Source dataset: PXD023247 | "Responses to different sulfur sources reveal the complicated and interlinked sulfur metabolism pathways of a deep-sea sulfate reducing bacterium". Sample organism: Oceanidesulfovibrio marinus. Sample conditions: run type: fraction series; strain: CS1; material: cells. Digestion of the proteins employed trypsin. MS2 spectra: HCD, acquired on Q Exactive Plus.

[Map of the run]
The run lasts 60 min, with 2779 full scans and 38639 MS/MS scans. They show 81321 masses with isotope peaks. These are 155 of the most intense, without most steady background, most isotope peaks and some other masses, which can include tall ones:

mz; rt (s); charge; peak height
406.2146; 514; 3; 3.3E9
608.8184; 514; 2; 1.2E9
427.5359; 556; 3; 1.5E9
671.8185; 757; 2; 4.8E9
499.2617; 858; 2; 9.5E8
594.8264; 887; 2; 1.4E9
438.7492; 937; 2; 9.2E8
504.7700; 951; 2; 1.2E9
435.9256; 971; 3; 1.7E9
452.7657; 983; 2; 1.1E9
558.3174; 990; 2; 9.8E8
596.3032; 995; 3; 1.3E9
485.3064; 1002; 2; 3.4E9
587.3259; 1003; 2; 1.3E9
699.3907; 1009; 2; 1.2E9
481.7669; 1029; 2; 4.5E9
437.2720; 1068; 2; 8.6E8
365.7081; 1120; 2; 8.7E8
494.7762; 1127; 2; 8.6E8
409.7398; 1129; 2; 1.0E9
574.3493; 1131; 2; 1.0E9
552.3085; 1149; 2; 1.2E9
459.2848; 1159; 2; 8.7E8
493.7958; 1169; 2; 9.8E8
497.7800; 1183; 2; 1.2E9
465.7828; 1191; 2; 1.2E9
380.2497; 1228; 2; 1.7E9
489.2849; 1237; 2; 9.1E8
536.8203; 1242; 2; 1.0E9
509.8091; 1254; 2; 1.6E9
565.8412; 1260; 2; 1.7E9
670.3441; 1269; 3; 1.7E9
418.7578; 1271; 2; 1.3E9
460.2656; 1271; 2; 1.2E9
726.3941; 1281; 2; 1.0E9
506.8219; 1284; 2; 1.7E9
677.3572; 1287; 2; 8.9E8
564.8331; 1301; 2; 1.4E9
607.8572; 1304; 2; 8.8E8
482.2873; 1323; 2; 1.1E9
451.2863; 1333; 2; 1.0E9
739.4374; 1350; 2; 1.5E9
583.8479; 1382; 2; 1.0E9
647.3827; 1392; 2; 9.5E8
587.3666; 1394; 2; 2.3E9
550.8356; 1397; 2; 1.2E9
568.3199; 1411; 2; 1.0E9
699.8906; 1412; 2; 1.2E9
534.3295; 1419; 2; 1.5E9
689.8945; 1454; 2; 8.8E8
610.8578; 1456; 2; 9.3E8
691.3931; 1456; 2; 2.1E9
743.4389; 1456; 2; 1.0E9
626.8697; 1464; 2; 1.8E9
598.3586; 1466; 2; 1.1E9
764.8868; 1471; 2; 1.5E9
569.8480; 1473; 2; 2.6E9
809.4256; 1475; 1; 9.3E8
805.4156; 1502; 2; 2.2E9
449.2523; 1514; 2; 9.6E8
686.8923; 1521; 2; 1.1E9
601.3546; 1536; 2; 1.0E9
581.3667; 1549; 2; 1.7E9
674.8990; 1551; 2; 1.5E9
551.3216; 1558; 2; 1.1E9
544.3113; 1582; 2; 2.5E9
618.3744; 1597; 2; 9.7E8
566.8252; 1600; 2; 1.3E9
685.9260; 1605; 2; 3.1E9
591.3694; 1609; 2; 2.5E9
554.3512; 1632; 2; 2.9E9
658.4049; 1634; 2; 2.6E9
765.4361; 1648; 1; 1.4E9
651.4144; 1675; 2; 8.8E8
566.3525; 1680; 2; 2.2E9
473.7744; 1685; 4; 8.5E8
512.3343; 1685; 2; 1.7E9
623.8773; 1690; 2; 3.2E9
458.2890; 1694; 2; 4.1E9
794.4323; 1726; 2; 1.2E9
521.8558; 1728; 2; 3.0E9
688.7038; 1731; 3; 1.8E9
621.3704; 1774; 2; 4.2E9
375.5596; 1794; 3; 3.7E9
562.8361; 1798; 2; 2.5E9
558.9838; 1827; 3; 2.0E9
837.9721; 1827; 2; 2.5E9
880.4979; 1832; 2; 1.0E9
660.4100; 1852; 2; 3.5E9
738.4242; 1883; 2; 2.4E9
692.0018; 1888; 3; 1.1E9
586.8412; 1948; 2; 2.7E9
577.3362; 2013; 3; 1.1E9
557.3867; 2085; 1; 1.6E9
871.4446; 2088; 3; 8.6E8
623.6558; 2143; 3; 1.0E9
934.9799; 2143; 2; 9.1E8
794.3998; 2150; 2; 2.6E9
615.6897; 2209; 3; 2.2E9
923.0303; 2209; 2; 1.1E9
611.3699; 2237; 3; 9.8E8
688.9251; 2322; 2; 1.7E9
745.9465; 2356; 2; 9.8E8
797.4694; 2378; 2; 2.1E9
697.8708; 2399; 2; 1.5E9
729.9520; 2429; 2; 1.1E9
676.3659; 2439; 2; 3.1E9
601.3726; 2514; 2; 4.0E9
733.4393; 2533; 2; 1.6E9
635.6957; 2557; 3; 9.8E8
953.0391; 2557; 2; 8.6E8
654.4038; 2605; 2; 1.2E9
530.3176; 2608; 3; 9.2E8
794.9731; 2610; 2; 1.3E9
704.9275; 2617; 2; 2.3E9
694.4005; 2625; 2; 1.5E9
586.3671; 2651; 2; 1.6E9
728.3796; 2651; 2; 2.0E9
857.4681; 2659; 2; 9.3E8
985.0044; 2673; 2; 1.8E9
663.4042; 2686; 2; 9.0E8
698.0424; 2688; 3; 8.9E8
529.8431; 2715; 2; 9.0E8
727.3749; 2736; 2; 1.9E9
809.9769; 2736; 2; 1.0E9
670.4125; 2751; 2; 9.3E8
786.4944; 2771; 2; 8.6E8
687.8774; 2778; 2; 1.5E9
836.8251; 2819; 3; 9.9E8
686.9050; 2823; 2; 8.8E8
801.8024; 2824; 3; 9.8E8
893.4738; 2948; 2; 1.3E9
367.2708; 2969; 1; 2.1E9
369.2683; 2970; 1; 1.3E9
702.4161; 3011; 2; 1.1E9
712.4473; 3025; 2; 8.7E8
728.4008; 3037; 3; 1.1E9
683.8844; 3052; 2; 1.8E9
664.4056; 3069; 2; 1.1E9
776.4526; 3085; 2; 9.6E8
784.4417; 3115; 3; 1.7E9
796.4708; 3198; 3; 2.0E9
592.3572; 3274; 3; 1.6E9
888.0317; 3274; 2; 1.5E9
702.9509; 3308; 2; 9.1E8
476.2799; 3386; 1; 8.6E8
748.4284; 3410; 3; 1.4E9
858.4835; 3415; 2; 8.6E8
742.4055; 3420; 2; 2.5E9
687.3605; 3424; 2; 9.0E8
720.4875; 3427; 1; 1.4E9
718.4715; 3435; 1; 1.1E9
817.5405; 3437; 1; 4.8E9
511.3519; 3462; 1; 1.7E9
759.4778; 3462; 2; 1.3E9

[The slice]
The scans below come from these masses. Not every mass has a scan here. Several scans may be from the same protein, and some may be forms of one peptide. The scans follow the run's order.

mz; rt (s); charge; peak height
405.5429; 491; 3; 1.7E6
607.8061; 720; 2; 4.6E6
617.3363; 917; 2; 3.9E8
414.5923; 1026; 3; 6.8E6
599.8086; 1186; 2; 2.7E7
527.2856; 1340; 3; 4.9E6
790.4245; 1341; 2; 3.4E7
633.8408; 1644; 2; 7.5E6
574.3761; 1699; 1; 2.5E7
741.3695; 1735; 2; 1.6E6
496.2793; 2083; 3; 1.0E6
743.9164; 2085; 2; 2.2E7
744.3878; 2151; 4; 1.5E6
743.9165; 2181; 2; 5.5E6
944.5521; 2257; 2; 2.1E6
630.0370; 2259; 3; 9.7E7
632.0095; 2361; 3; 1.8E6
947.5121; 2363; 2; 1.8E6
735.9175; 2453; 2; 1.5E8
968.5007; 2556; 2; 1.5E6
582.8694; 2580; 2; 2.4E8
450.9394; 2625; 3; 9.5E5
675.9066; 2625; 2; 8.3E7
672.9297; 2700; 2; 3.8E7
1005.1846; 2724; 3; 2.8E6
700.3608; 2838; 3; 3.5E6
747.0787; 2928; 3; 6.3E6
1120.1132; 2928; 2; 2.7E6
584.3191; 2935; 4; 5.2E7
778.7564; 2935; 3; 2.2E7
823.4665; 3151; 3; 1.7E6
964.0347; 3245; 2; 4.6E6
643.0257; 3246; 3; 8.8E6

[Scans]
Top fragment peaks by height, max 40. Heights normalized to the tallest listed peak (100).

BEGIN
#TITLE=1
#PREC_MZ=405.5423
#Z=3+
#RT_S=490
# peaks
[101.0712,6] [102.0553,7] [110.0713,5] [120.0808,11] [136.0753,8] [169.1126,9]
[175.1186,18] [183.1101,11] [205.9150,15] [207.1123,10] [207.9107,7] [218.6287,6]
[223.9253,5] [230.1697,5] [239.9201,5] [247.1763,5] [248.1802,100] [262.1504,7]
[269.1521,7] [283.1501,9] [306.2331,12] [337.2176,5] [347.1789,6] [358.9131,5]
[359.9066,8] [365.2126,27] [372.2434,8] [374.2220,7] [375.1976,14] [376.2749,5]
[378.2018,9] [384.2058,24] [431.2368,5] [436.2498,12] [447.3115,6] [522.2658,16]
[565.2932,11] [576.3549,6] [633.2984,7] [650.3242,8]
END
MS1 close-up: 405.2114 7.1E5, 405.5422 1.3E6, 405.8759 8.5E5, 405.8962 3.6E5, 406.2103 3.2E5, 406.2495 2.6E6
Best hit: [TMT6plex]-AAVDM[Oxidation]GYSR, probability 90%
Assigned peaks:
immonium Y	136.08
y1	175.12
whole tag	230.17
y2	262.15
b2	372.24
precursor-CH4SO 3+	384.21

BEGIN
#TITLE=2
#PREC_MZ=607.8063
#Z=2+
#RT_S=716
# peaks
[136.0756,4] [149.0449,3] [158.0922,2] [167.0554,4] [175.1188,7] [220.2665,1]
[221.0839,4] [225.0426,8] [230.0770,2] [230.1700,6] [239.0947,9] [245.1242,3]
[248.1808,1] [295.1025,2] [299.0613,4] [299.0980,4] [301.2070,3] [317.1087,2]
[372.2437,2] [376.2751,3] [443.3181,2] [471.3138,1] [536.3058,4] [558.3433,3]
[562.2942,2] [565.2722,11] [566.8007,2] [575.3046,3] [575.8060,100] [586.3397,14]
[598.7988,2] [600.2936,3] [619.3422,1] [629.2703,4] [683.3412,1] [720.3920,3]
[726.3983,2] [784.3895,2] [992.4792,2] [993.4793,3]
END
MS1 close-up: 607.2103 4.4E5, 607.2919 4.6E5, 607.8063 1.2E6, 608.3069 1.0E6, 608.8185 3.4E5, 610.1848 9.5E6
Best hit: [TMT6plex]-AAVDM[Oxidation]GYSR, probability 99%
Assigned peaks:
immonium Y	136.08
y1-NH3	158.09
y1	175.12
whole tag	230.17
y2-NH3	245.12
b1	301.21
b2	372.24
a3	443.32
b3	471.31
a4	558.34
y5-CH4SO	565.27
precursor-CH4SO 2+	575.81
b4	586.34
precursor-H2O 2+	598.80
y5	629.27
b6-CH4SO	726.40

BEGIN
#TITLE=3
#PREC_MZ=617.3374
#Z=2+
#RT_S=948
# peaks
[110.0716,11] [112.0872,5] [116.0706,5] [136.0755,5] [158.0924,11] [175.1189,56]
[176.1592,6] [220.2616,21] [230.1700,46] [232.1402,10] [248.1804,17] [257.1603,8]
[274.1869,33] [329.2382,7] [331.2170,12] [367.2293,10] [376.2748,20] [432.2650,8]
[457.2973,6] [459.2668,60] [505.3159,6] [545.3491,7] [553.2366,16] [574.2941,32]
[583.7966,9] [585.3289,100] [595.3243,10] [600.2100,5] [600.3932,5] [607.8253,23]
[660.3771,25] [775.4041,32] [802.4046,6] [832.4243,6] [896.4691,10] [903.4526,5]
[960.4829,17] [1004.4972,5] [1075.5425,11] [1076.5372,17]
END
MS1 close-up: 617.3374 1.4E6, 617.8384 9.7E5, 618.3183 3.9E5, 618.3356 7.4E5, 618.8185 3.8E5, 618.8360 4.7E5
Best hit: [TMT6plex]-TTLDDGQVR, probability 99%
Assigned peaks:
immonium R-NH3	112.09
y1-NH3	158.09
y1	175.12
whole tag	230.17
y2-NH3	257.16
y2	274.19
b1	331.22
b2	432.27
y4	459.27
b3	545.35
y5	574.29
b4	660.38
b5	775.40
y7	802.40
b6	832.42
y8	903.45
b7	960.48

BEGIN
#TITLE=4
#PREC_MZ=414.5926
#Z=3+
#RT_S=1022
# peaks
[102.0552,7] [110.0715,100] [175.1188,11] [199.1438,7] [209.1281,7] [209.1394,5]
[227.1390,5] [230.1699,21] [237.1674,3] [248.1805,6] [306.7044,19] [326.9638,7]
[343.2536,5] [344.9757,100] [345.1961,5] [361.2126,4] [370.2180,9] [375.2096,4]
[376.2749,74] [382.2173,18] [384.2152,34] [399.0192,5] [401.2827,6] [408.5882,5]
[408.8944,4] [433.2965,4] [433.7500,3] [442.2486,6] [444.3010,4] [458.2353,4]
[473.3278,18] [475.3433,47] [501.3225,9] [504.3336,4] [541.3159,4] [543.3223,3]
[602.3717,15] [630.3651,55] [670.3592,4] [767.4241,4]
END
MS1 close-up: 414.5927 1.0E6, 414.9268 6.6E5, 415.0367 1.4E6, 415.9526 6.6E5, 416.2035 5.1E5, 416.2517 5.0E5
Best hit: [TMT6plex]-LTGEHVK[TMT6plex], probability 99%
Assigned peaks:
immonium E	102.06
immonium H	110.07
whole tag	230.17
y3 2+	306.70
b1	343.25
b5-H2O 2+	375.21
y1	376.27
b5 2+	384.22
precursor-H2O 3+	408.59
b6 2+	433.75
b2	444.30
a3	473.33
y2	475.34
b3	501.32
a4	602.37
b4	630.37
b5	767.42

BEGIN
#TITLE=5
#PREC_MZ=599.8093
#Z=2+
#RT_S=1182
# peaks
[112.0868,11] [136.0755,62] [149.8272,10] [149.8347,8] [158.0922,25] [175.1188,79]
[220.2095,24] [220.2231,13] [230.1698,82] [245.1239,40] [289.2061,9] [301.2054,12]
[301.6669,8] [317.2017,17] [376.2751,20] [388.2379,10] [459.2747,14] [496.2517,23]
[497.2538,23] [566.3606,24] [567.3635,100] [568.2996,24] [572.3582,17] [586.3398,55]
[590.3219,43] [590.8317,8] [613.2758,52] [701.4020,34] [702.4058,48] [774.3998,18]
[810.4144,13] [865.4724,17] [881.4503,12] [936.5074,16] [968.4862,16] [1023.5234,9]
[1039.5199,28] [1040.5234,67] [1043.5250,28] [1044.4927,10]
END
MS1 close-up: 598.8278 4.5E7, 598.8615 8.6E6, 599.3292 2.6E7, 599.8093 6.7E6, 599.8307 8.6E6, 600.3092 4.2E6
Relative to scan 2, this peptide measures about 15.99 Da lighter. Recurring here: that scan's b1, b4 and y1. Shifted by that mass: scan 2's y5 to 613.28.
Best hit: [TMT6plex]-AAVDMGYSR, probability 99%
Assigned peaks:
immonium R-NH3	112.09
immonium Y	136.08
y1-NH3	158.09
y1	175.12
whole tag	230.17
y2-NH3	245.12
b1	301.21
b4	586.34
y5	613.28
b6	774.40

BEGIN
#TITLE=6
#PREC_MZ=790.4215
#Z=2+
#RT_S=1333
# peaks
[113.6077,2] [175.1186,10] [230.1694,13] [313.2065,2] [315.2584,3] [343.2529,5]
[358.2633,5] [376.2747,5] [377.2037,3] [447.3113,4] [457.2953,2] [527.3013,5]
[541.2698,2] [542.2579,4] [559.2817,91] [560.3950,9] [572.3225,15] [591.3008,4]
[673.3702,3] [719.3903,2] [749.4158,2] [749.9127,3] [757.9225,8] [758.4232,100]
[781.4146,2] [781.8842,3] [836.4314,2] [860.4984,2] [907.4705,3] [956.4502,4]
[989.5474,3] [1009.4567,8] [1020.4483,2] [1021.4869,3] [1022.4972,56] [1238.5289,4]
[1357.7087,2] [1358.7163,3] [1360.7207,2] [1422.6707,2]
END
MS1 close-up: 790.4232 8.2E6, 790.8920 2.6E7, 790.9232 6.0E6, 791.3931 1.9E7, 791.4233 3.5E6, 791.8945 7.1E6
Best hit: [TMT6plex]-M[Oxidation]VDENADIAK[TMT6plex], probability 90%
Assigned peaks:
whole tag	230.17
y1-H2O	358.26
y1	376.27
b1	377.20
y2	447.31
b3-CH4SO	527.30
y3	560.40
b3	591.30
precursor-CH4SO 2+	758.42
precursor-H2O 2+	781.41
y6	860.50
b7-CH4SO	956.45
y7	989.55
b7	1020.45

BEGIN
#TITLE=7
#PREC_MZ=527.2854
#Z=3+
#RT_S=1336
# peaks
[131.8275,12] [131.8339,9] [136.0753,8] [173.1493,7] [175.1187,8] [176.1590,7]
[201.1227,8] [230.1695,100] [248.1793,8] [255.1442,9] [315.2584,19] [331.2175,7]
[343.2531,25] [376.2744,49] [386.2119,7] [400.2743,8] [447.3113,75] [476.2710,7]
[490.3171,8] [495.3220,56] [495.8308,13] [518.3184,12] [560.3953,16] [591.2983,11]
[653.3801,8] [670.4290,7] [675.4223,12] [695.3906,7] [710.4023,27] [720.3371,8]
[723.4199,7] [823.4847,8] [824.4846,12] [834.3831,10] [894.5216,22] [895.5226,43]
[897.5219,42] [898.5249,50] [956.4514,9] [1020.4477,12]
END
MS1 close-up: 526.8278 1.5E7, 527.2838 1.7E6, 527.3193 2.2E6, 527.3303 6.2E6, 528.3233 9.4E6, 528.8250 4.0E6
Same neutral mass as scan 6, in a different charge state and at about the same time. Recurring here: that scan's b3, b7, y1, y2 and y3.
Best hit: [TMT6plex]-M[Oxidation]VDENADIAK[TMT6plex], probability 99%
Assigned peaks:
whole tag	230.17
y1	376.27
y2	447.31
b2	476.27
y3	560.40
b3	591.30
y4	675.42
b4	720.34
b5	834.38
b7-CH4SO	956.45
b7	1020.45

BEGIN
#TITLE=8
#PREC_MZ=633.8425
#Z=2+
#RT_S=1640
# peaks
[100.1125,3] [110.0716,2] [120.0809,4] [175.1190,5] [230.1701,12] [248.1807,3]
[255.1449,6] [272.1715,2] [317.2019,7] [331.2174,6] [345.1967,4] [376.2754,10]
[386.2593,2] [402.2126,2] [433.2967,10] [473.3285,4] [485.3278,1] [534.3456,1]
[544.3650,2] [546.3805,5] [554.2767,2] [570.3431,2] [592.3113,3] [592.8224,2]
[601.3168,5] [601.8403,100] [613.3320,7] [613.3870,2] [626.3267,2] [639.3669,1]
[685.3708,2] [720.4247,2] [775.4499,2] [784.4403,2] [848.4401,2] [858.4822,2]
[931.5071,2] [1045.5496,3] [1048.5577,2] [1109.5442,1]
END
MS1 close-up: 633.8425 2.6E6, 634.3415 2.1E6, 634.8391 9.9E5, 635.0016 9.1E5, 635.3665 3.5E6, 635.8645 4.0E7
Best hit: [TMT6plex]-DM[Oxidation]GTVVFPR, probability 90%
Assigned peaks:
immonium F	120.08
y1	175.12
whole tag	230.17
y2-NH3	255.14
y2	272.17
a1	317.20
b1	345.20
y3-NH3	402.21
precursor-CH4SO 2+	601.84
b5-CH4SO	685.37
y7	775.45
b6-CH4SO	784.44
b6	848.44
y8-CH4SO	858.48
b7-CH4SO	931.51

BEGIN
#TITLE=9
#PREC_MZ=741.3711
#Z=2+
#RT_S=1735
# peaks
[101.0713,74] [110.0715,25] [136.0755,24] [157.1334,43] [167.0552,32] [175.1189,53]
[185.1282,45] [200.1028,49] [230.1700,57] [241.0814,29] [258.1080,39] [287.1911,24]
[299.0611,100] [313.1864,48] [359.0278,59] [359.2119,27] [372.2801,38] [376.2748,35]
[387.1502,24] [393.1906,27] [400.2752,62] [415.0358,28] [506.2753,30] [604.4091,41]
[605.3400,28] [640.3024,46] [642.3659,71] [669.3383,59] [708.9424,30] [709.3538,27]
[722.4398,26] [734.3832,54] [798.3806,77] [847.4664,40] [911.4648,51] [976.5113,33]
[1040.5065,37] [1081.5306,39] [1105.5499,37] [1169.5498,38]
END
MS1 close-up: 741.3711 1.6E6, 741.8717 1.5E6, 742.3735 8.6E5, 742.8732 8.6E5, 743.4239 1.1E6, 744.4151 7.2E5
Best hit: IAQEEIEYLM[Oxidation]AR, probability 99%
Assigned peaks:
immonium Q	101.07
immonium Y	136.08
a2	157.13
y1	175.12
b2	185.13
b3	313.19
int QEE	387.15
y3	393.19
y4	506.28
y5-CH4SO	605.34
y10-H2O 2+	640.30
y5	669.34
y6-CH4SO	734.38
y6	798.38
y7-CH4SO	847.47
y7	911.46
y8-CH4SO	976.51
y8	1040.51
y9-CH4SO	1105.55
y9	1169.55

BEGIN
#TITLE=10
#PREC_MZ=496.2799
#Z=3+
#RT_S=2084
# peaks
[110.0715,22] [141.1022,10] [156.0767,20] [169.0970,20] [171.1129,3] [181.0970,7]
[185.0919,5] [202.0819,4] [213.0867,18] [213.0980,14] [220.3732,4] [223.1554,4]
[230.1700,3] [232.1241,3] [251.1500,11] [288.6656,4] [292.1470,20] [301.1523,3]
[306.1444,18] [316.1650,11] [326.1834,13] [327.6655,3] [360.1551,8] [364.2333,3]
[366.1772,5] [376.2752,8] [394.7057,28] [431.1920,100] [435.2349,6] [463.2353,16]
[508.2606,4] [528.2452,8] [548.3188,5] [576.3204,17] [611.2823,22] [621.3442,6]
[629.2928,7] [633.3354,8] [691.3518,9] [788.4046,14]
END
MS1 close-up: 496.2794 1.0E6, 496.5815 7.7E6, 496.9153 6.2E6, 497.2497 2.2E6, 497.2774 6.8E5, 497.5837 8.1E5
Best hit: [TMT6plex]-YDLIM[Oxidation]TEK[TMT6plex], probability 90%
Assigned peaks:
whole tag	230.17
y1	376.28
b2	508.26
b3	621.34

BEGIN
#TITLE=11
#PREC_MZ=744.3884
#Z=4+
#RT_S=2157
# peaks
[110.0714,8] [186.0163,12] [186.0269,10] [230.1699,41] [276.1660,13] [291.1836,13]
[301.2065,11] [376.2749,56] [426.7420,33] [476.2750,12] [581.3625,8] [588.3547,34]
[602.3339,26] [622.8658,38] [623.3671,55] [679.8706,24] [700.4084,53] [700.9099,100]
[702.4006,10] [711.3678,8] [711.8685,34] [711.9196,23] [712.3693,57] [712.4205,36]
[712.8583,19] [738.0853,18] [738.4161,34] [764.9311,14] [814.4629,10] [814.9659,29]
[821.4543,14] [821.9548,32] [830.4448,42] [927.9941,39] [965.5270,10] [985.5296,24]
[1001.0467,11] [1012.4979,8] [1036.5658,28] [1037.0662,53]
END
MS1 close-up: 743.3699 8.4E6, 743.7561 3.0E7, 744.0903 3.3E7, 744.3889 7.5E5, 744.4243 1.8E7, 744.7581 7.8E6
Best hit: [TMT6plex]-TIHVGDVPLGGDHPVVVQSMTNTDTR, probability 60%
Assigned peaks:
immonium H	110.07
whole tag	230.17
y2	276.17
b3 2+	291.18
b6 2+	426.74
b7 2+	476.28
b3	581.36
y19 2+	1012.50

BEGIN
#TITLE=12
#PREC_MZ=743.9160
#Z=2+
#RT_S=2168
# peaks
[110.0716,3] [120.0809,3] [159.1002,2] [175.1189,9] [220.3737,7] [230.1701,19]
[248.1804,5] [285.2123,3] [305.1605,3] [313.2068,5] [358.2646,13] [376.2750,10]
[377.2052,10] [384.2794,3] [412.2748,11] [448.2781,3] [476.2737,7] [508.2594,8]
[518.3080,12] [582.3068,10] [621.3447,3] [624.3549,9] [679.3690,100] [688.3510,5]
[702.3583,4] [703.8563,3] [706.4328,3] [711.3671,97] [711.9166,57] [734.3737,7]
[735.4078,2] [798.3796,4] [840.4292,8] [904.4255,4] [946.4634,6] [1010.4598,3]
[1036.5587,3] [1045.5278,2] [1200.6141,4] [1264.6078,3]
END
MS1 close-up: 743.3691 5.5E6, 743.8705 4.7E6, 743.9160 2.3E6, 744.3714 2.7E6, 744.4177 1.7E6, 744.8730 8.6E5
The same neutral mass as scan 10, in a different charge state. Shared peaks include scan 10's b2, b3 and y1.
Best hit: [TMT6plex]-YDLIM[Oxidation]TEK[TMT6plex], probability 90%
Assigned peaks:
whole tag	230.17
y1-H2O	358.26
y1	376.28
y4 2+	377.21
b2	508.26
b3	621.34
precursor-CH4SO 2+	711.92
precursor-NH3 2+	735.41

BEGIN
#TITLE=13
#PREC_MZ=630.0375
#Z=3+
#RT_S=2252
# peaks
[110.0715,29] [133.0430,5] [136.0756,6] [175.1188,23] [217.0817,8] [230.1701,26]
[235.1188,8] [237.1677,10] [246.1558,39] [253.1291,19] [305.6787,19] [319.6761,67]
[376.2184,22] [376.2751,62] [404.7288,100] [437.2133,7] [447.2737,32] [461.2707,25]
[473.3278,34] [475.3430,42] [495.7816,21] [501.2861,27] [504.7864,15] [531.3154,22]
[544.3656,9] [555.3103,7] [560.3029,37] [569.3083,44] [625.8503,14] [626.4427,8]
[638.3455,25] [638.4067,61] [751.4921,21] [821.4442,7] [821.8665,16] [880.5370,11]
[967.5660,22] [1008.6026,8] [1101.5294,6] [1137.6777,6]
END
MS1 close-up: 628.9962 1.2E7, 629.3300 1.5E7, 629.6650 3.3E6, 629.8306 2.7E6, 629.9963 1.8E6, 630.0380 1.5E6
Best hit: [TMT6plex]-EAAHLGISEIYVK[TMT6plex], probability 99%
Assigned peaks:
immonium H	110.07
immonium Y	136.08
int SE	217.08
whole tag	230.17
b4 2+	319.68
b5 2+	376.22
y1	376.28
b6 2+	404.73
b7 2+	461.27
y2	475.34
b8-H2O 2+	495.78
b3	501.29
b8 2+	504.79
b9-H2O 2+	560.30
b9 2+	569.31
b10 2+	625.85
b4	638.35
y3	638.41
y4	751.49
y5	880.54
y6	967.57
y8	1137.68

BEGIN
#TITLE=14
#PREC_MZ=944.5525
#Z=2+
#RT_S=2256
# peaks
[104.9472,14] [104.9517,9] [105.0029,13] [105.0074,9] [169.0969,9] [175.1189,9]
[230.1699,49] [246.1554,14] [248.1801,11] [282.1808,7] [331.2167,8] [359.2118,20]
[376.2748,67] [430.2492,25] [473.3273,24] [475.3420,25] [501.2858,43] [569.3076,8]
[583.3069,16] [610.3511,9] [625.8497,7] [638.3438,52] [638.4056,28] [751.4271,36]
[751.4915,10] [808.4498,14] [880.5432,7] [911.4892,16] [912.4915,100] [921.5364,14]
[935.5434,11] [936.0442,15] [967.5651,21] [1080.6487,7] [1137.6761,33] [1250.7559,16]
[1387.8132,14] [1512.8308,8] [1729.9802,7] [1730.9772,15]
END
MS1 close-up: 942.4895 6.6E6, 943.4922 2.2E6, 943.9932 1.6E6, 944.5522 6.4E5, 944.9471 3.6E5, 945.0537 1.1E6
The same neutral mass as scan 13, in a different charge state and at about the same time. The peaks in common include scan 13's b9 2+, b10 2+, y1, y2, y3, y4, y6 and y8.
Best hit: [TMT6plex]-EAAHLGISEIYVK[TMT6plex], probability 99%
Assigned peaks:
whole tag	230.17
a1	331.22
b1	359.21
y1	376.27
b2	430.25
y2	475.34
b3	501.29
b9 2+	569.31
a4	610.35
b10 2+	625.85
b4	638.34
y3	638.41
b5	751.43
y4	751.49
b6	808.45
b7	921.54
precursor-H2O 2+	935.54
precursor-NH3 2+	936.04
y6	967.57
y7	1080.65
y8	1137.68
y9	1250.76
y10	1387.81
b12	1512.83

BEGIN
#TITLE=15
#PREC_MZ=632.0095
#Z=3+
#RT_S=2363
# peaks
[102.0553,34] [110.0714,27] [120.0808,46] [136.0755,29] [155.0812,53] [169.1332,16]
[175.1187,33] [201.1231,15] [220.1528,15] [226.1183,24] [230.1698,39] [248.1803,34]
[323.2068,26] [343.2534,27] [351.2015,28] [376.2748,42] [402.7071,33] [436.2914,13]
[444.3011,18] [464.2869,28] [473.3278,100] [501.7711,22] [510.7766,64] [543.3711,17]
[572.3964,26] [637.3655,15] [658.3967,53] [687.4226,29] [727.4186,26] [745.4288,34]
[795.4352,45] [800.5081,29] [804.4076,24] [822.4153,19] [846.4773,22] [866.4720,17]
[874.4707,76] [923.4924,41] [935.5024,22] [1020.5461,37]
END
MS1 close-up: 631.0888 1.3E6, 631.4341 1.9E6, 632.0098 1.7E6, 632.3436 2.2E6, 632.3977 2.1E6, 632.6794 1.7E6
Best hit: [TMT6plex]-ITVDSEPGAGTTFTIR, probability 99%
Assigned peaks:
immonium E	102.06
immonium F	120.08
int PG	155.08
y1	175.12
int TV	201.12
int PGA	226.12
whole tag	230.17
b1	343.25
b2	444.30
y10-H2O 2+	501.77
y10 2+	510.78
b3	543.37
y5	637.37
b4	658.40
b5-H2O	727.42
b5	745.43
y7	795.44
a6	846.48
y8	866.47
b6	874.47
y9	923.49
y10	1020.55

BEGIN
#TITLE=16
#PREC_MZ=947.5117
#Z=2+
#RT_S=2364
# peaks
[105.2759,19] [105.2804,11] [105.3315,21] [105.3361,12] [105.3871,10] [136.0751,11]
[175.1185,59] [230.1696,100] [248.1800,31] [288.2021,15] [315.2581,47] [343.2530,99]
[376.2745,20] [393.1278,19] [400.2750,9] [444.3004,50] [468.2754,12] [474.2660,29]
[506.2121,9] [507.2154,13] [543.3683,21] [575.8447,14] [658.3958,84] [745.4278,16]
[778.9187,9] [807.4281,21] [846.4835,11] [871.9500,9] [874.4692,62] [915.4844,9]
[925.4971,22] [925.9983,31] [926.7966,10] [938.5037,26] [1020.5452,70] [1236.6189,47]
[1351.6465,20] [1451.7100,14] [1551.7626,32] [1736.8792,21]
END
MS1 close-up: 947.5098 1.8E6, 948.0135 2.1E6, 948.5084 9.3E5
The same neutral mass as scan 15, at another charge and at about the same time. Recurring here: scan 15's b1, b2, b3, b4, b5, b6, y1 and y10.
Best hit: [TMT6plex]-ITVDSEPGAGTTFTIR, probability 99%
Assigned peaks:
y1	175.12
whole tag	230.17
y2	288.20
a1	315.26
b1	343.25
b2	444.30
b3	543.37
b4	658.40
b5	745.43
b6	874.47
precursor-H2O 2+	938.50
y10	1020.55
y12	1236.62
y13	1351.65
y15	1551.76

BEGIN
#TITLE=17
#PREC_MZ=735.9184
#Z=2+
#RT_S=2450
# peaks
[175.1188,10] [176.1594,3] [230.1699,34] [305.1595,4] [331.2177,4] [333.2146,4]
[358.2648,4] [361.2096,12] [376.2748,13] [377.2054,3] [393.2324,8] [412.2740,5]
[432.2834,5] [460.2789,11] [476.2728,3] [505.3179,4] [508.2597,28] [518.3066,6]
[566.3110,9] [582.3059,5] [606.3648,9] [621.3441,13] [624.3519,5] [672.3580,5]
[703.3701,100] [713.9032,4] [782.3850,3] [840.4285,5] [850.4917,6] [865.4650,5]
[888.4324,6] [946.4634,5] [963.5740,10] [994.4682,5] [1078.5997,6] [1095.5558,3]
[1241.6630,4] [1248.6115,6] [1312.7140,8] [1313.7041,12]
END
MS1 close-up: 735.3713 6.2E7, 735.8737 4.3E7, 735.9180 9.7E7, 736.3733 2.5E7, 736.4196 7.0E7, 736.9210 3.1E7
Relative to scan 12, the neutral mass is about 16.00 Da lighter. Recurring here: scan 12's b2, b3 and y1.
Best hit: [TMT6plex]-YDLIMTEK[TMT6plex], probability 99%
Assigned peaks:
whole tag	230.17
y1-H2O	358.26
y1	376.27
b1	393.23
y2	505.32
b2	508.26
y3	606.36
b3	621.34
y5	850.49
b5	865.47
y6	963.57
y7	1078.60
b7	1095.56

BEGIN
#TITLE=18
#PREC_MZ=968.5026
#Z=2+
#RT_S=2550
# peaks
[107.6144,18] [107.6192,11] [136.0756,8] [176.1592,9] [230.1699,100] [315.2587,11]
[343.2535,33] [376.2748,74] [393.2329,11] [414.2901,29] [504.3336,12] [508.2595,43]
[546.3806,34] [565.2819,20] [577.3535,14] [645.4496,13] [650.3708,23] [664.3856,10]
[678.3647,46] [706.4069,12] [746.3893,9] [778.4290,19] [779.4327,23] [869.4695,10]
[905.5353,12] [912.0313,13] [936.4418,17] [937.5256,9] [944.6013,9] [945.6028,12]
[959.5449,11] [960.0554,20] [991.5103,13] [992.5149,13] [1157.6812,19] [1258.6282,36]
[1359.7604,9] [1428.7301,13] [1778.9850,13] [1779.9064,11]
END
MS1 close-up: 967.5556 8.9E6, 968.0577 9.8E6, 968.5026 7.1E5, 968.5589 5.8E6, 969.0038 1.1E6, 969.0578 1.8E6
Best hit: [TMT6plex]-YDGLPEYYW[Oxidation]QK[TMT6plex], probability 90%
Assigned peaks:
immonium Y	136.08
whole tag	230.17
y1	376.27
b1	393.23
y2	504.33
b2	508.26
b3	565.28
a4	650.37
b4	678.36
y3	706.41
y4	869.47
y7	1258.63
y9	1428.73

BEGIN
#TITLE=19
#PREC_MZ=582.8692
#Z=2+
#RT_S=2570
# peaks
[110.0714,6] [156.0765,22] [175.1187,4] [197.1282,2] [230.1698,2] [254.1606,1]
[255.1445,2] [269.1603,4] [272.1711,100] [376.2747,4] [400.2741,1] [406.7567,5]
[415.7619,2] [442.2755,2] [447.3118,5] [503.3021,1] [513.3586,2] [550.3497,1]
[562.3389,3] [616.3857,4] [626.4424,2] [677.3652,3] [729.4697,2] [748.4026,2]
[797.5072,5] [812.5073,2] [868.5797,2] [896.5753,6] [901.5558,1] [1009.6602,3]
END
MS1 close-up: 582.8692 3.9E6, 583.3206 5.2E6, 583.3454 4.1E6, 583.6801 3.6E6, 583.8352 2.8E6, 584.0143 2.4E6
Best hit: [TMT6plex]-GLILGGGVIH, probability 99%
Assigned peaks:
immonium H	110.07
y1	156.08
whole tag	230.17
y2	269.16
b2	400.27
b3	513.36
b4	626.44
b7	797.51
a8	868.58
b8	896.58
b9	1009.66

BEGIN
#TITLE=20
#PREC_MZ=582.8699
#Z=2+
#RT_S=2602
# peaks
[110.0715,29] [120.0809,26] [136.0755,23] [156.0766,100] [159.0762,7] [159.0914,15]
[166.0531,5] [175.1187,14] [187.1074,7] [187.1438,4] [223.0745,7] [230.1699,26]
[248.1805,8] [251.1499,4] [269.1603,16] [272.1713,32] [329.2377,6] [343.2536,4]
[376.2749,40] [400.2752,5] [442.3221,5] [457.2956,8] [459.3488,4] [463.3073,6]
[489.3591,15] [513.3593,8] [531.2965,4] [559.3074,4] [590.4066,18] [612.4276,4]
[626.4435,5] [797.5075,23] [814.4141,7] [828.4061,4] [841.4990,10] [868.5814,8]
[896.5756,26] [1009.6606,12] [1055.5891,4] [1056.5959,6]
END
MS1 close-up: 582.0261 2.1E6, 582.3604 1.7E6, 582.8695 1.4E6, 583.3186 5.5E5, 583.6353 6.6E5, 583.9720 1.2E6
The same precursor as scan 19. Recurring here: scan 19's b2, b3, b4, b7, b8, b9, y1 and y2.
Best hit: [TMT6plex]-GLILGGGVIH, probability 99%
Assigned peaks:
immonium H	110.07
y1	156.08
whole tag	230.17
y2-H2O	251.15
y2	269.16
b2	400.28
b3	513.36
b4	626.44
b7	797.51
a8	868.58
b8	896.58
b9	1009.66

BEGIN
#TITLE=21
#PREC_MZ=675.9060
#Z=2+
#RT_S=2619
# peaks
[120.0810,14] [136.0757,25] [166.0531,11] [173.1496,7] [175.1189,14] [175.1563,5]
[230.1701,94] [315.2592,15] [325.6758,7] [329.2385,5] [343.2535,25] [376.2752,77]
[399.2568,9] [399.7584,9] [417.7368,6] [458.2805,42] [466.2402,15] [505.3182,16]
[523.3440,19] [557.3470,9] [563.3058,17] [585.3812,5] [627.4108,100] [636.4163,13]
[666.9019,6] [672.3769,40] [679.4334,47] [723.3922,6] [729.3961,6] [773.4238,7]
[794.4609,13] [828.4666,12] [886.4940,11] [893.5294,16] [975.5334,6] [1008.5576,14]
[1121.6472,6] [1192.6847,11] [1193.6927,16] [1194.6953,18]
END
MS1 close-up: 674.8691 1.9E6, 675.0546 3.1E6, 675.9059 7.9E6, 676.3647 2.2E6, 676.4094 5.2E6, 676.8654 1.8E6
Best hit: [TMT6plex]-LDVDGVFK[TMT6plex], probability 99%
Assigned peaks:
immonium F	120.08
whole tag	230.17
a1	315.26
b1	343.25
y1	376.28
b2	458.28
y2	523.34
b3	557.35
precursor-H2O 2+	666.90
b4	672.38
y4	679.43
b5	729.40
y5	794.46
b6	828.47
y6	893.53
b7	975.53
y7	1008.56

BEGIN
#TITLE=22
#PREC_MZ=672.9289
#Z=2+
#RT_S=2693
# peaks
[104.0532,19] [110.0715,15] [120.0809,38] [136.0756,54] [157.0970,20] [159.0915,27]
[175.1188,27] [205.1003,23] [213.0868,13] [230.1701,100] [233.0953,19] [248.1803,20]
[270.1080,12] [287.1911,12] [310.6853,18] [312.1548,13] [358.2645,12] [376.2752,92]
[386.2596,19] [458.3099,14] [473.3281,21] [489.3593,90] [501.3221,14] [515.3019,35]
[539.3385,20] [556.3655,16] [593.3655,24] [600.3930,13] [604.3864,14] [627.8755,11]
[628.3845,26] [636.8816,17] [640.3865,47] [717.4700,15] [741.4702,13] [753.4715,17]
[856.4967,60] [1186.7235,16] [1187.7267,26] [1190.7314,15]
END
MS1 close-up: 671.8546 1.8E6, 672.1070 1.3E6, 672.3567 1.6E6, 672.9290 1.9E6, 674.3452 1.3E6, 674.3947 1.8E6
Best hit: [TMT6plex]-GVEILDIK[TMT6plex], probability 99%
Assigned peaks:
whole tag	230.17
b1	287.19
a2	358.26
y1	376.28
b2	386.26
y2	489.36
b3	515.30
a4	600.39
y3	604.39
b4	628.38
y4	717.47
b5	741.47
b6	856.50

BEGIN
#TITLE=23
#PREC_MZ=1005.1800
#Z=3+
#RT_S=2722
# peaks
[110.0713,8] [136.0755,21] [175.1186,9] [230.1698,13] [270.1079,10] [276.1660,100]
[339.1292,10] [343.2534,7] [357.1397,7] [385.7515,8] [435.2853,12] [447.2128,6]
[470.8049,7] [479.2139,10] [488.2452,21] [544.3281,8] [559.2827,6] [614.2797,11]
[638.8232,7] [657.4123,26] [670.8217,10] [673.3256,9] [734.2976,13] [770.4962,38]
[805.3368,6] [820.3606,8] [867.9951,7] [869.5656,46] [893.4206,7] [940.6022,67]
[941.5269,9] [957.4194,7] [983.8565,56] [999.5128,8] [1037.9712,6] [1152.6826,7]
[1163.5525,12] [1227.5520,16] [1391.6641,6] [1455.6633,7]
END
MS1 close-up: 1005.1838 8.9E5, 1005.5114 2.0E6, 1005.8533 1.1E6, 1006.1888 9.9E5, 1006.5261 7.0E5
Best hit: [TMT6plex]-LNSIIVAPDGSYVDIGGGVHM[Oxidation]NAPDTR, probability 99%
Assigned peaks:
immonium H	110.07
immonium Y	136.08
y1	175.12
whole tag	230.17
int PDG	270.11
y2	276.17
b1	343.25
int PDGS	357.14
y8-CH4SO 2+	447.21
y8 2+	479.21
y4	488.25
b3	544.33
y5	559.28
y12 2+	614.28
y13-CH4SO 2+	638.82
b4	657.41
y13 2+	670.82
y6	673.33
b5	770.50
y7	820.36
b6	869.57
y8-CH4SO	893.42
b7	940.60
y8	957.42
b9	1152.68
y12-CH4SO	1163.55
y12	1227.55
y14-CH4SO	1391.66
y14	1455.66

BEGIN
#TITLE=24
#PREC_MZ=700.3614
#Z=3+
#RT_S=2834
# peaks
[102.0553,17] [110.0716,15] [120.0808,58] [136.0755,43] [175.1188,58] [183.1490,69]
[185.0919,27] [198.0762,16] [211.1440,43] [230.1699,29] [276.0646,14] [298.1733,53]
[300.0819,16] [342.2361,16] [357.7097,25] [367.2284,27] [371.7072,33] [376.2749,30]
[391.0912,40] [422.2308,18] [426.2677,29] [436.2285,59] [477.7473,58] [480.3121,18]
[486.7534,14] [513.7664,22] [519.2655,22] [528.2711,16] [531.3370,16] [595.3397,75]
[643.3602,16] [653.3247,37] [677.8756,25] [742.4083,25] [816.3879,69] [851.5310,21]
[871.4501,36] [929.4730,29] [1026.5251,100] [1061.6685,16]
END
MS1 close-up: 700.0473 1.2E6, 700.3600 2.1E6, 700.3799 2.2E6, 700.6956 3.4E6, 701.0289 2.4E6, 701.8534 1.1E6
Best hit: [TMT6plex]-HLDFETTPLYSYLDR, probability 99%
Assigned peaks:
immonium E	102.06
immonium H	110.07
immonium F	120.08
immonium Y	136.08
y1	175.12
int PL-CO	183.15
int PL	211.14
whole tag	230.17
b3 2+	298.17
b1	367.23
b4 2+	371.71
b5 2+	436.23
b6-H2O 2+	477.75
b2	480.31
b6 2+	486.75
y8 2+	513.77
b7-H2O 2+	528.27
b3	595.34
y5	653.32
b4	742.41
y6	816.39
b5	871.45
y7	929.47
y8	1026.53

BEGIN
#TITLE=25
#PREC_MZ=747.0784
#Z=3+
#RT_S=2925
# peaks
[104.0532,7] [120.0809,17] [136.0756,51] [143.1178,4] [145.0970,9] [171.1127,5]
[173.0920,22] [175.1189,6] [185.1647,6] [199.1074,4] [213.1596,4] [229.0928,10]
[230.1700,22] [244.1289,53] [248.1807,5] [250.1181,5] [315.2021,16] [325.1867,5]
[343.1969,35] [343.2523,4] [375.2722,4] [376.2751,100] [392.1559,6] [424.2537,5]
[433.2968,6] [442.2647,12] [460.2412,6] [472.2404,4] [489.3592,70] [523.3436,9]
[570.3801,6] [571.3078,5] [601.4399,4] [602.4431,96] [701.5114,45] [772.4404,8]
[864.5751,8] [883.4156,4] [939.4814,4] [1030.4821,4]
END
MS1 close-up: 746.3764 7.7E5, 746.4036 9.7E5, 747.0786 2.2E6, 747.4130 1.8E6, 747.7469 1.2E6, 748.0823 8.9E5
Best hit: TAAVVEEGGSFVNNYVLLK[TMT6plex], probability 99%
Assigned peaks:
immonium F	120.08
immonium Y	136.08
int AV-CO	143.12
a2	145.10
int AV	171.11
b2	173.09
int VL-CO	185.16
int VL	213.16
int NN	229.09
whole tag	230.17
b3	244.13
a4	315.20
b4-H2O	325.19
b4	343.20
y1	376.28
int NNY	392.16
b5-H2O	424.25
b5	442.26
y2	489.36
b6	571.31
y3	602.44
y4	701.51
y5	864.58
b10-H2O	883.42
b11-H2O	1030.48

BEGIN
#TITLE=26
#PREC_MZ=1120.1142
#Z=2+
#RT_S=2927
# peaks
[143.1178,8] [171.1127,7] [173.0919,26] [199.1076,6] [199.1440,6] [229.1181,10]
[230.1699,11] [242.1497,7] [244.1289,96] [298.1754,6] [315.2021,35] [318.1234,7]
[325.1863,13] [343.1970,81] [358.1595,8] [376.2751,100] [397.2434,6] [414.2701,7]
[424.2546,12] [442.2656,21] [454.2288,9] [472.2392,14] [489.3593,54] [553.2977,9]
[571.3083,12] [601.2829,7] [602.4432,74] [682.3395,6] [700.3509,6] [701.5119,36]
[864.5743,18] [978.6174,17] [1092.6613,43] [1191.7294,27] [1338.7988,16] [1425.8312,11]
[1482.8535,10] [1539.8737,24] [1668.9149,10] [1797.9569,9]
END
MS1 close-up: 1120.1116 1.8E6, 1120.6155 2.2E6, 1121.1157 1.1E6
Same neutral mass as scan 25, in a different charge state and at about the same time. Recurring here: that scan's b4, b5, b6, y1, y2, y3, y4 and y5.
Best hit: TAAVVEEGGSFVNNYVLLK[TMT6plex], probability 99%
Assigned peaks:
int AV-CO	143.12
int AV	171.11
b2	173.09
int VV	199.14
int VE	229.12
whole tag	230.17
int AAV	242.15
b3	244.13
a4	315.20
b4-H2O	325.19
b4	343.20
int VEE	358.16
y1	376.28
a5	414.27
b5-H2O	424.25
b5	442.27
y2	489.36
b6-H2O	553.30
b6	571.31
y3	602.44
b7-H2O	682.34
b7	700.35
y4	701.51
y5	864.57
y6	978.62
y7	1092.66
y8	1191.73
y9	1338.80
y10	1425.83
y11	1482.85
y12	1539.87
y13	1668.91
y14	1797.96

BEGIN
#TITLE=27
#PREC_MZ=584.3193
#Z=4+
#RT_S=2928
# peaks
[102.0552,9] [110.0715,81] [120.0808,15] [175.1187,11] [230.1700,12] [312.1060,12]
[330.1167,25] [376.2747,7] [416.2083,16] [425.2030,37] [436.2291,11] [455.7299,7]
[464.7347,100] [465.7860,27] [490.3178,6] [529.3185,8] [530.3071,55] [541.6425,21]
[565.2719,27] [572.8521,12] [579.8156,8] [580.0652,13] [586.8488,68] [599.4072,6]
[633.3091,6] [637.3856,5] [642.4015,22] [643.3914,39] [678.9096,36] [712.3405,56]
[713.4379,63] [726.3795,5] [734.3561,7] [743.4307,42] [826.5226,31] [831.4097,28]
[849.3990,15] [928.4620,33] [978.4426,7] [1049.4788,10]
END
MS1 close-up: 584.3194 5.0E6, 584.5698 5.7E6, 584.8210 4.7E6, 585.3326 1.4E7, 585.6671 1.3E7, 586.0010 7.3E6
Best hit: [TMT6plex]-DK[TMT6plex]LDEIIAEHFENFR, probability 99%
Assigned peaks:
immonium E	102.06
immonium H	110.07
immonium F	120.08
y1	175.12
whole tag	230.17
y6 2+	425.20
y3	436.23
b4 2+	465.79
b5 2+	530.31
b10 3+	541.64
y4	565.27
precursor-H2O 4+	579.82
precursor-NH3 4+	580.07
b6 2+	586.85
b7 2+	643.39
b8 2+	678.91
y5	712.34
b9 2+	743.43
y6	849.40
y7	978.44
y8	1049.48

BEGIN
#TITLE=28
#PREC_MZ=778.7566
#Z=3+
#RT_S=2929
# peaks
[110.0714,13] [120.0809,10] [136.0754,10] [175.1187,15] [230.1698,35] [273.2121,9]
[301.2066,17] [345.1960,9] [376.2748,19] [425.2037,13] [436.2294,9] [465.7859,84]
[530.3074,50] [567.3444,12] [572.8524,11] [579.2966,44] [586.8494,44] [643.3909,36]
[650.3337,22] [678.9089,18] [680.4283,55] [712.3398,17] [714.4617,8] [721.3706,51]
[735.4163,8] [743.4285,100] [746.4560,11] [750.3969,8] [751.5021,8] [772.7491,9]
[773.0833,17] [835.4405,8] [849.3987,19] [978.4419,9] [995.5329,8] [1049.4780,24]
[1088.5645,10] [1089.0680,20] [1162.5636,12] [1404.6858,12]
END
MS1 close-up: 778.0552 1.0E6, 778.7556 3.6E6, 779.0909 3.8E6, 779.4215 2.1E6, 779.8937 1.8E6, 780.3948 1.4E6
Same neutral mass as scan 27, in a different charge state and at about the same time. The peaks in common include scan 27's b9 2+, y1, y3, y5, y6, y6 2+, y7 and y8.
Best hit: [TMT6plex]-DK[TMT6plex]LDEIIAEHFENFR, probability 99%
Assigned peaks:
immonium H	110.07
immonium F	120.08
y1	175.12
whole tag	230.17
b1	345.20
y6 2+	425.20
y3	436.23
b4 2+	465.79
b5 2+	530.31
b6 2+	586.85
b7 2+	643.39
b8 2+	678.91
y5	712.34
b9 2+	743.43
precursor-H2O 3+	772.75
precursor-NH3 3+	773.08
y6	849.40
y7	978.44
y14 2+	995.53
y8	1049.48
y9	1162.56
y11	1404.69

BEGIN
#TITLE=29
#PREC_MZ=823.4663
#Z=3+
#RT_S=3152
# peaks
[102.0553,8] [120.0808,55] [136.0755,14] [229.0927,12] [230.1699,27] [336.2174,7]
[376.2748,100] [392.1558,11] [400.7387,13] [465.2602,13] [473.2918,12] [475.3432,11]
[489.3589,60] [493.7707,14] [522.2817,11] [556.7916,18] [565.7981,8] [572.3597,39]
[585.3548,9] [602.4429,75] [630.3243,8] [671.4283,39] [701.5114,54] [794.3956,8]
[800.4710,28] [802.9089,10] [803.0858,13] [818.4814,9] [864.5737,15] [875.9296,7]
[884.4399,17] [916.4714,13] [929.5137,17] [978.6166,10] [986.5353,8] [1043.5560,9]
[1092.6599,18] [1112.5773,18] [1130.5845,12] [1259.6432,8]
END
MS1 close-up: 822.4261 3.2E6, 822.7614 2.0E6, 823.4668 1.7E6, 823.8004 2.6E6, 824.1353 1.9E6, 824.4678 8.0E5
Against scan 26, the neutral mass is about 229.16 Da heavier. Shared peaks include that scan's y1, y2, y3, y4, y5, y6 and y7. Moved by the same mass: scan 26's b3 to 473.29, b4 to 572.36, b5 to 671.43, b6 to 800.47, b7 to 929.51.
Best hit: [TMT6plex]-TAAVVEEGGSFVNNYVLLK[TMT6plex], probability 99%
Assigned peaks:
immonium E	102.06
immonium F	120.08
immonium Y	136.08
int NN	229.09
whole tag	230.17
y1	376.27
int NNY	392.16
b3	473.29
y2	489.36
b4	572.36
y3	602.44
b5	671.43
y4	701.51
b6	800.47
y5	864.57
b7	929.51
y6	978.62
b8	986.54
b9	1043.56
y7	1092.66
b10-H2O	1112.58
b10	1130.58
b11-H2O	1259.64

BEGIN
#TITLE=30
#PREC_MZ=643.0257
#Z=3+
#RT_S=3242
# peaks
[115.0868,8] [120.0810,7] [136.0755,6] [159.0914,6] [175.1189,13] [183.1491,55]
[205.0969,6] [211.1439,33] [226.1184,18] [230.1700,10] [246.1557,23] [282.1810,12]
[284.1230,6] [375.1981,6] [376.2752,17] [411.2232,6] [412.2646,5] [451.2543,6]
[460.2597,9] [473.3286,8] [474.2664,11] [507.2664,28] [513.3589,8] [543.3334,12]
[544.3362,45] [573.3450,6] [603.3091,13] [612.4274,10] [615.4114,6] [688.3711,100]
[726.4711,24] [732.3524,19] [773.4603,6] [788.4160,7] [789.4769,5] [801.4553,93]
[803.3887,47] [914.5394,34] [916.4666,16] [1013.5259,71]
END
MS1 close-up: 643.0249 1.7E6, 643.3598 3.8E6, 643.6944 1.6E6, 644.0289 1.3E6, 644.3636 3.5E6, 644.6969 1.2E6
Best hit: [TMT6plex]-TEIDLIPLAEEVEAR, probability 99%
Assigned peaks:
y1	175.12
int IP-CO	183.15
int IP	211.14
whole tag	230.17
y2	246.16
int PLA	282.18
y3	375.20
int PLAE	411.22
b2	460.26
y4	474.27
y9 2+	507.27
b3	573.35
y5	603.31
b4	688.37
y6	732.35
a5	773.46
b5	801.46
y7	803.39
b6	914.54
y8	916.47
y9	1013.53

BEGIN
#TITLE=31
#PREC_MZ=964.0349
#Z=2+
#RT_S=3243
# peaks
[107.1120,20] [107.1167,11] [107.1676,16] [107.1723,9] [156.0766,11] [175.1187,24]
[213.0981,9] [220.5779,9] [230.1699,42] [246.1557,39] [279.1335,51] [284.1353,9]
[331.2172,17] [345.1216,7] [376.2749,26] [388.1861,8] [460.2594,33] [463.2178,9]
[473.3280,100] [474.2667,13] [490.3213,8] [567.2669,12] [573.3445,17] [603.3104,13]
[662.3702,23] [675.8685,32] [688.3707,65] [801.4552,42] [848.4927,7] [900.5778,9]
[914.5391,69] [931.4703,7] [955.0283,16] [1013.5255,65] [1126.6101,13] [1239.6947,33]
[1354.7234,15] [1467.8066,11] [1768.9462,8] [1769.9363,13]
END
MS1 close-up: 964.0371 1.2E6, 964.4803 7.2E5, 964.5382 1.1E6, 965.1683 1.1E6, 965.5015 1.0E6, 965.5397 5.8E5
Same neutral mass as scan 30, in a different charge state and at about the same time. Shared peaks include that scan's b4, b5, b6, y1, y2, y4, y5 and y9.
Best hit: [TMT6plex]-TEIDLIPLAEEVEAR, probability 99%
Assigned peaks:
y1	175.12
whole tag	230.17
y2	246.16
b1	331.22
b2	460.26
y4	474.27
b3	573.34
y5	603.31
b4	688.37
b5	801.46
b6	914.54
precursor-H2O 2+	955.03
y9	1013.53
y10	1126.61
y11	1239.69
y12	1354.72
y13	1467.81

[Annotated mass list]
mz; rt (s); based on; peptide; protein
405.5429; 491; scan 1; [TMT6plex]-AAVDM[Oxidation]GYSR; secD
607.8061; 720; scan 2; [TMT6plex]-AAVDM[Oxidation]GYSR; secD
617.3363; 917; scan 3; [TMT6plex]-TTLDDGQVR; secD
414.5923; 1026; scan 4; [TMT6plex]-LTGEHVK[TMT6plex]; secD
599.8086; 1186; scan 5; [TMT6plex]-AAVDMGYSR; secD
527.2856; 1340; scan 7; [TMT6plex]-M[Oxidation]VDENADIAK[TMT6plex]; secD
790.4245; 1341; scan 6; [TMT6plex]-M[Oxidation]VDENADIAK[TMT6plex]; secD
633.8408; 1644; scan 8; [TMT6plex]-DM[Oxidation]GTVVFPR; cmk
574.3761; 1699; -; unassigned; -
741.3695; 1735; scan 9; IAQEEIEYLM[Oxidation]AR; SufD family Fe-S cluster assembly protein (A0A6P1ZIQ2)
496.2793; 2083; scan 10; [TMT6plex]-YDLIM[Oxidation]TEK[TMT6plex]; secD
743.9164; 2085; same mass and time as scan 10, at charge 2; [TMT6plex]-YDLIM[Oxidation]TEK[TMT6plex]; secD
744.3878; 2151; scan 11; [TMT6plex]-TIHVGDVPLGGDHPVVVQSMTNTDTR (uncertain); ispG, if the peptide is right
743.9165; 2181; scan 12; [TMT6plex]-YDLIM[Oxidation]TEK[TMT6plex]; secD
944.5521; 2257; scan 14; [TMT6plex]-EAAHLGISEIYVK[TMT6plex]; SufD family Fe-S cluster assembly protein (A0A6P1ZIQ2)
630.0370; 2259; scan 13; [TMT6plex]-EAAHLGISEIYVK[TMT6plex]; SufD family Fe-S cluster assembly protein (A0A6P1ZIQ2)
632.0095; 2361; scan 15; [TMT6plex]-ITVDSEPGAGTTFTIR; histidine kinase (A0A6P1ZDD7)
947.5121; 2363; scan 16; [TMT6plex]-ITVDSEPGAGTTFTIR; histidine kinase (A0A6P1ZDD7)
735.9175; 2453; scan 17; [TMT6plex]-YDLIMTEK[TMT6plex]; secD
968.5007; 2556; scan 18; [TMT6plex]-YDGLPEYYW[Oxidation]QK[TMT6plex]; SufD family Fe-S cluster assembly protein (A0A6P1ZIQ2)
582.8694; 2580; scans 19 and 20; [TMT6plex]-GLILGGGVIH; SufD family Fe-S cluster assembly protein (A0A6P1ZIQ2)
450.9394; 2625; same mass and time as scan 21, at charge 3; [TMT6plex]-LDVDGVFK[TMT6plex]; cmk
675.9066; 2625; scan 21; [TMT6plex]-LDVDGVFK[TMT6plex]; cmk
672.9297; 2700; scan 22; [TMT6plex]-GVEILDIK[TMT6plex]; SufD family Fe-S cluster assembly protein (A0A6P1ZIQ2)
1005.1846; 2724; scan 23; [TMT6plex]-LNSIIVAPDGSYVDIGGGVHM[Oxidation]NAPDTR; SufD family Fe-S cluster assembly protein (A0A6P1ZIQ2)
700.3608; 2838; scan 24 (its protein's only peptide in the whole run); [TMT6plex]-HLDFETTPLYSYLDR; Long-chain fatty acid--CoA ligase (A0ABX6NCS5) (rests on one peptide)
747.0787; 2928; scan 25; TAAVVEEGGSFVNNYVLLK[TMT6plex]; SufD family Fe-S cluster assembly protein (A0A6P1ZIQ2)
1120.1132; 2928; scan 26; TAAVVEEGGSFVNNYVLLK[TMT6plex]; SufD family Fe-S cluster assembly protein (A0A6P1ZIQ2)
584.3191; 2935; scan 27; [TMT6plex]-DK[TMT6plex]LDEIIAEHFENFR; secD
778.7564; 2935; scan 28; [TMT6plex]-DK[TMT6plex]LDEIIAEHFENFR; secD
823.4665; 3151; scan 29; [TMT6plex]-TAAVVEEGGSFVNNYVLLK[TMT6plex]; SufD family Fe-S cluster assembly protein (A0A6P1ZIQ2)
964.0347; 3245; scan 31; [TMT6plex]-TEIDLIPLAEEVEAR; ispG
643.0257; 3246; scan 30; [TMT6plex]-TEIDLIPLAEEVEAR; ispG

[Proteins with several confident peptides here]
- Scans 1, 2, 3, 4, 5, 6, 7, 10, 12, 17, 27 and 28: 6 peptides of Protein translocase subunit SecD (secD, A0A6P1ZJF9). These scans cover residues 110-124, 129-145, 212-221, 293-299 and 458-466 of its 534 residues.
- Scans 8 and 21: 2 peptides of Cytidylate kinase (cmk, A0ABX6NG19). These scans cover residues 132-140 and 209-216 of its 226 residues.
- Scans 9, 13, 14, 18, 19, 20, 22, 23, 25, 26 and 29: 7 peptides of SufD family Fe-S cluster assembly protein (DQK91_11755, A0A6P1ZIQ2). These scans cover residues 68-75, 81-91, 166-178, 201-219, 241-267, 302-311 and 334-345 of its 388 residues.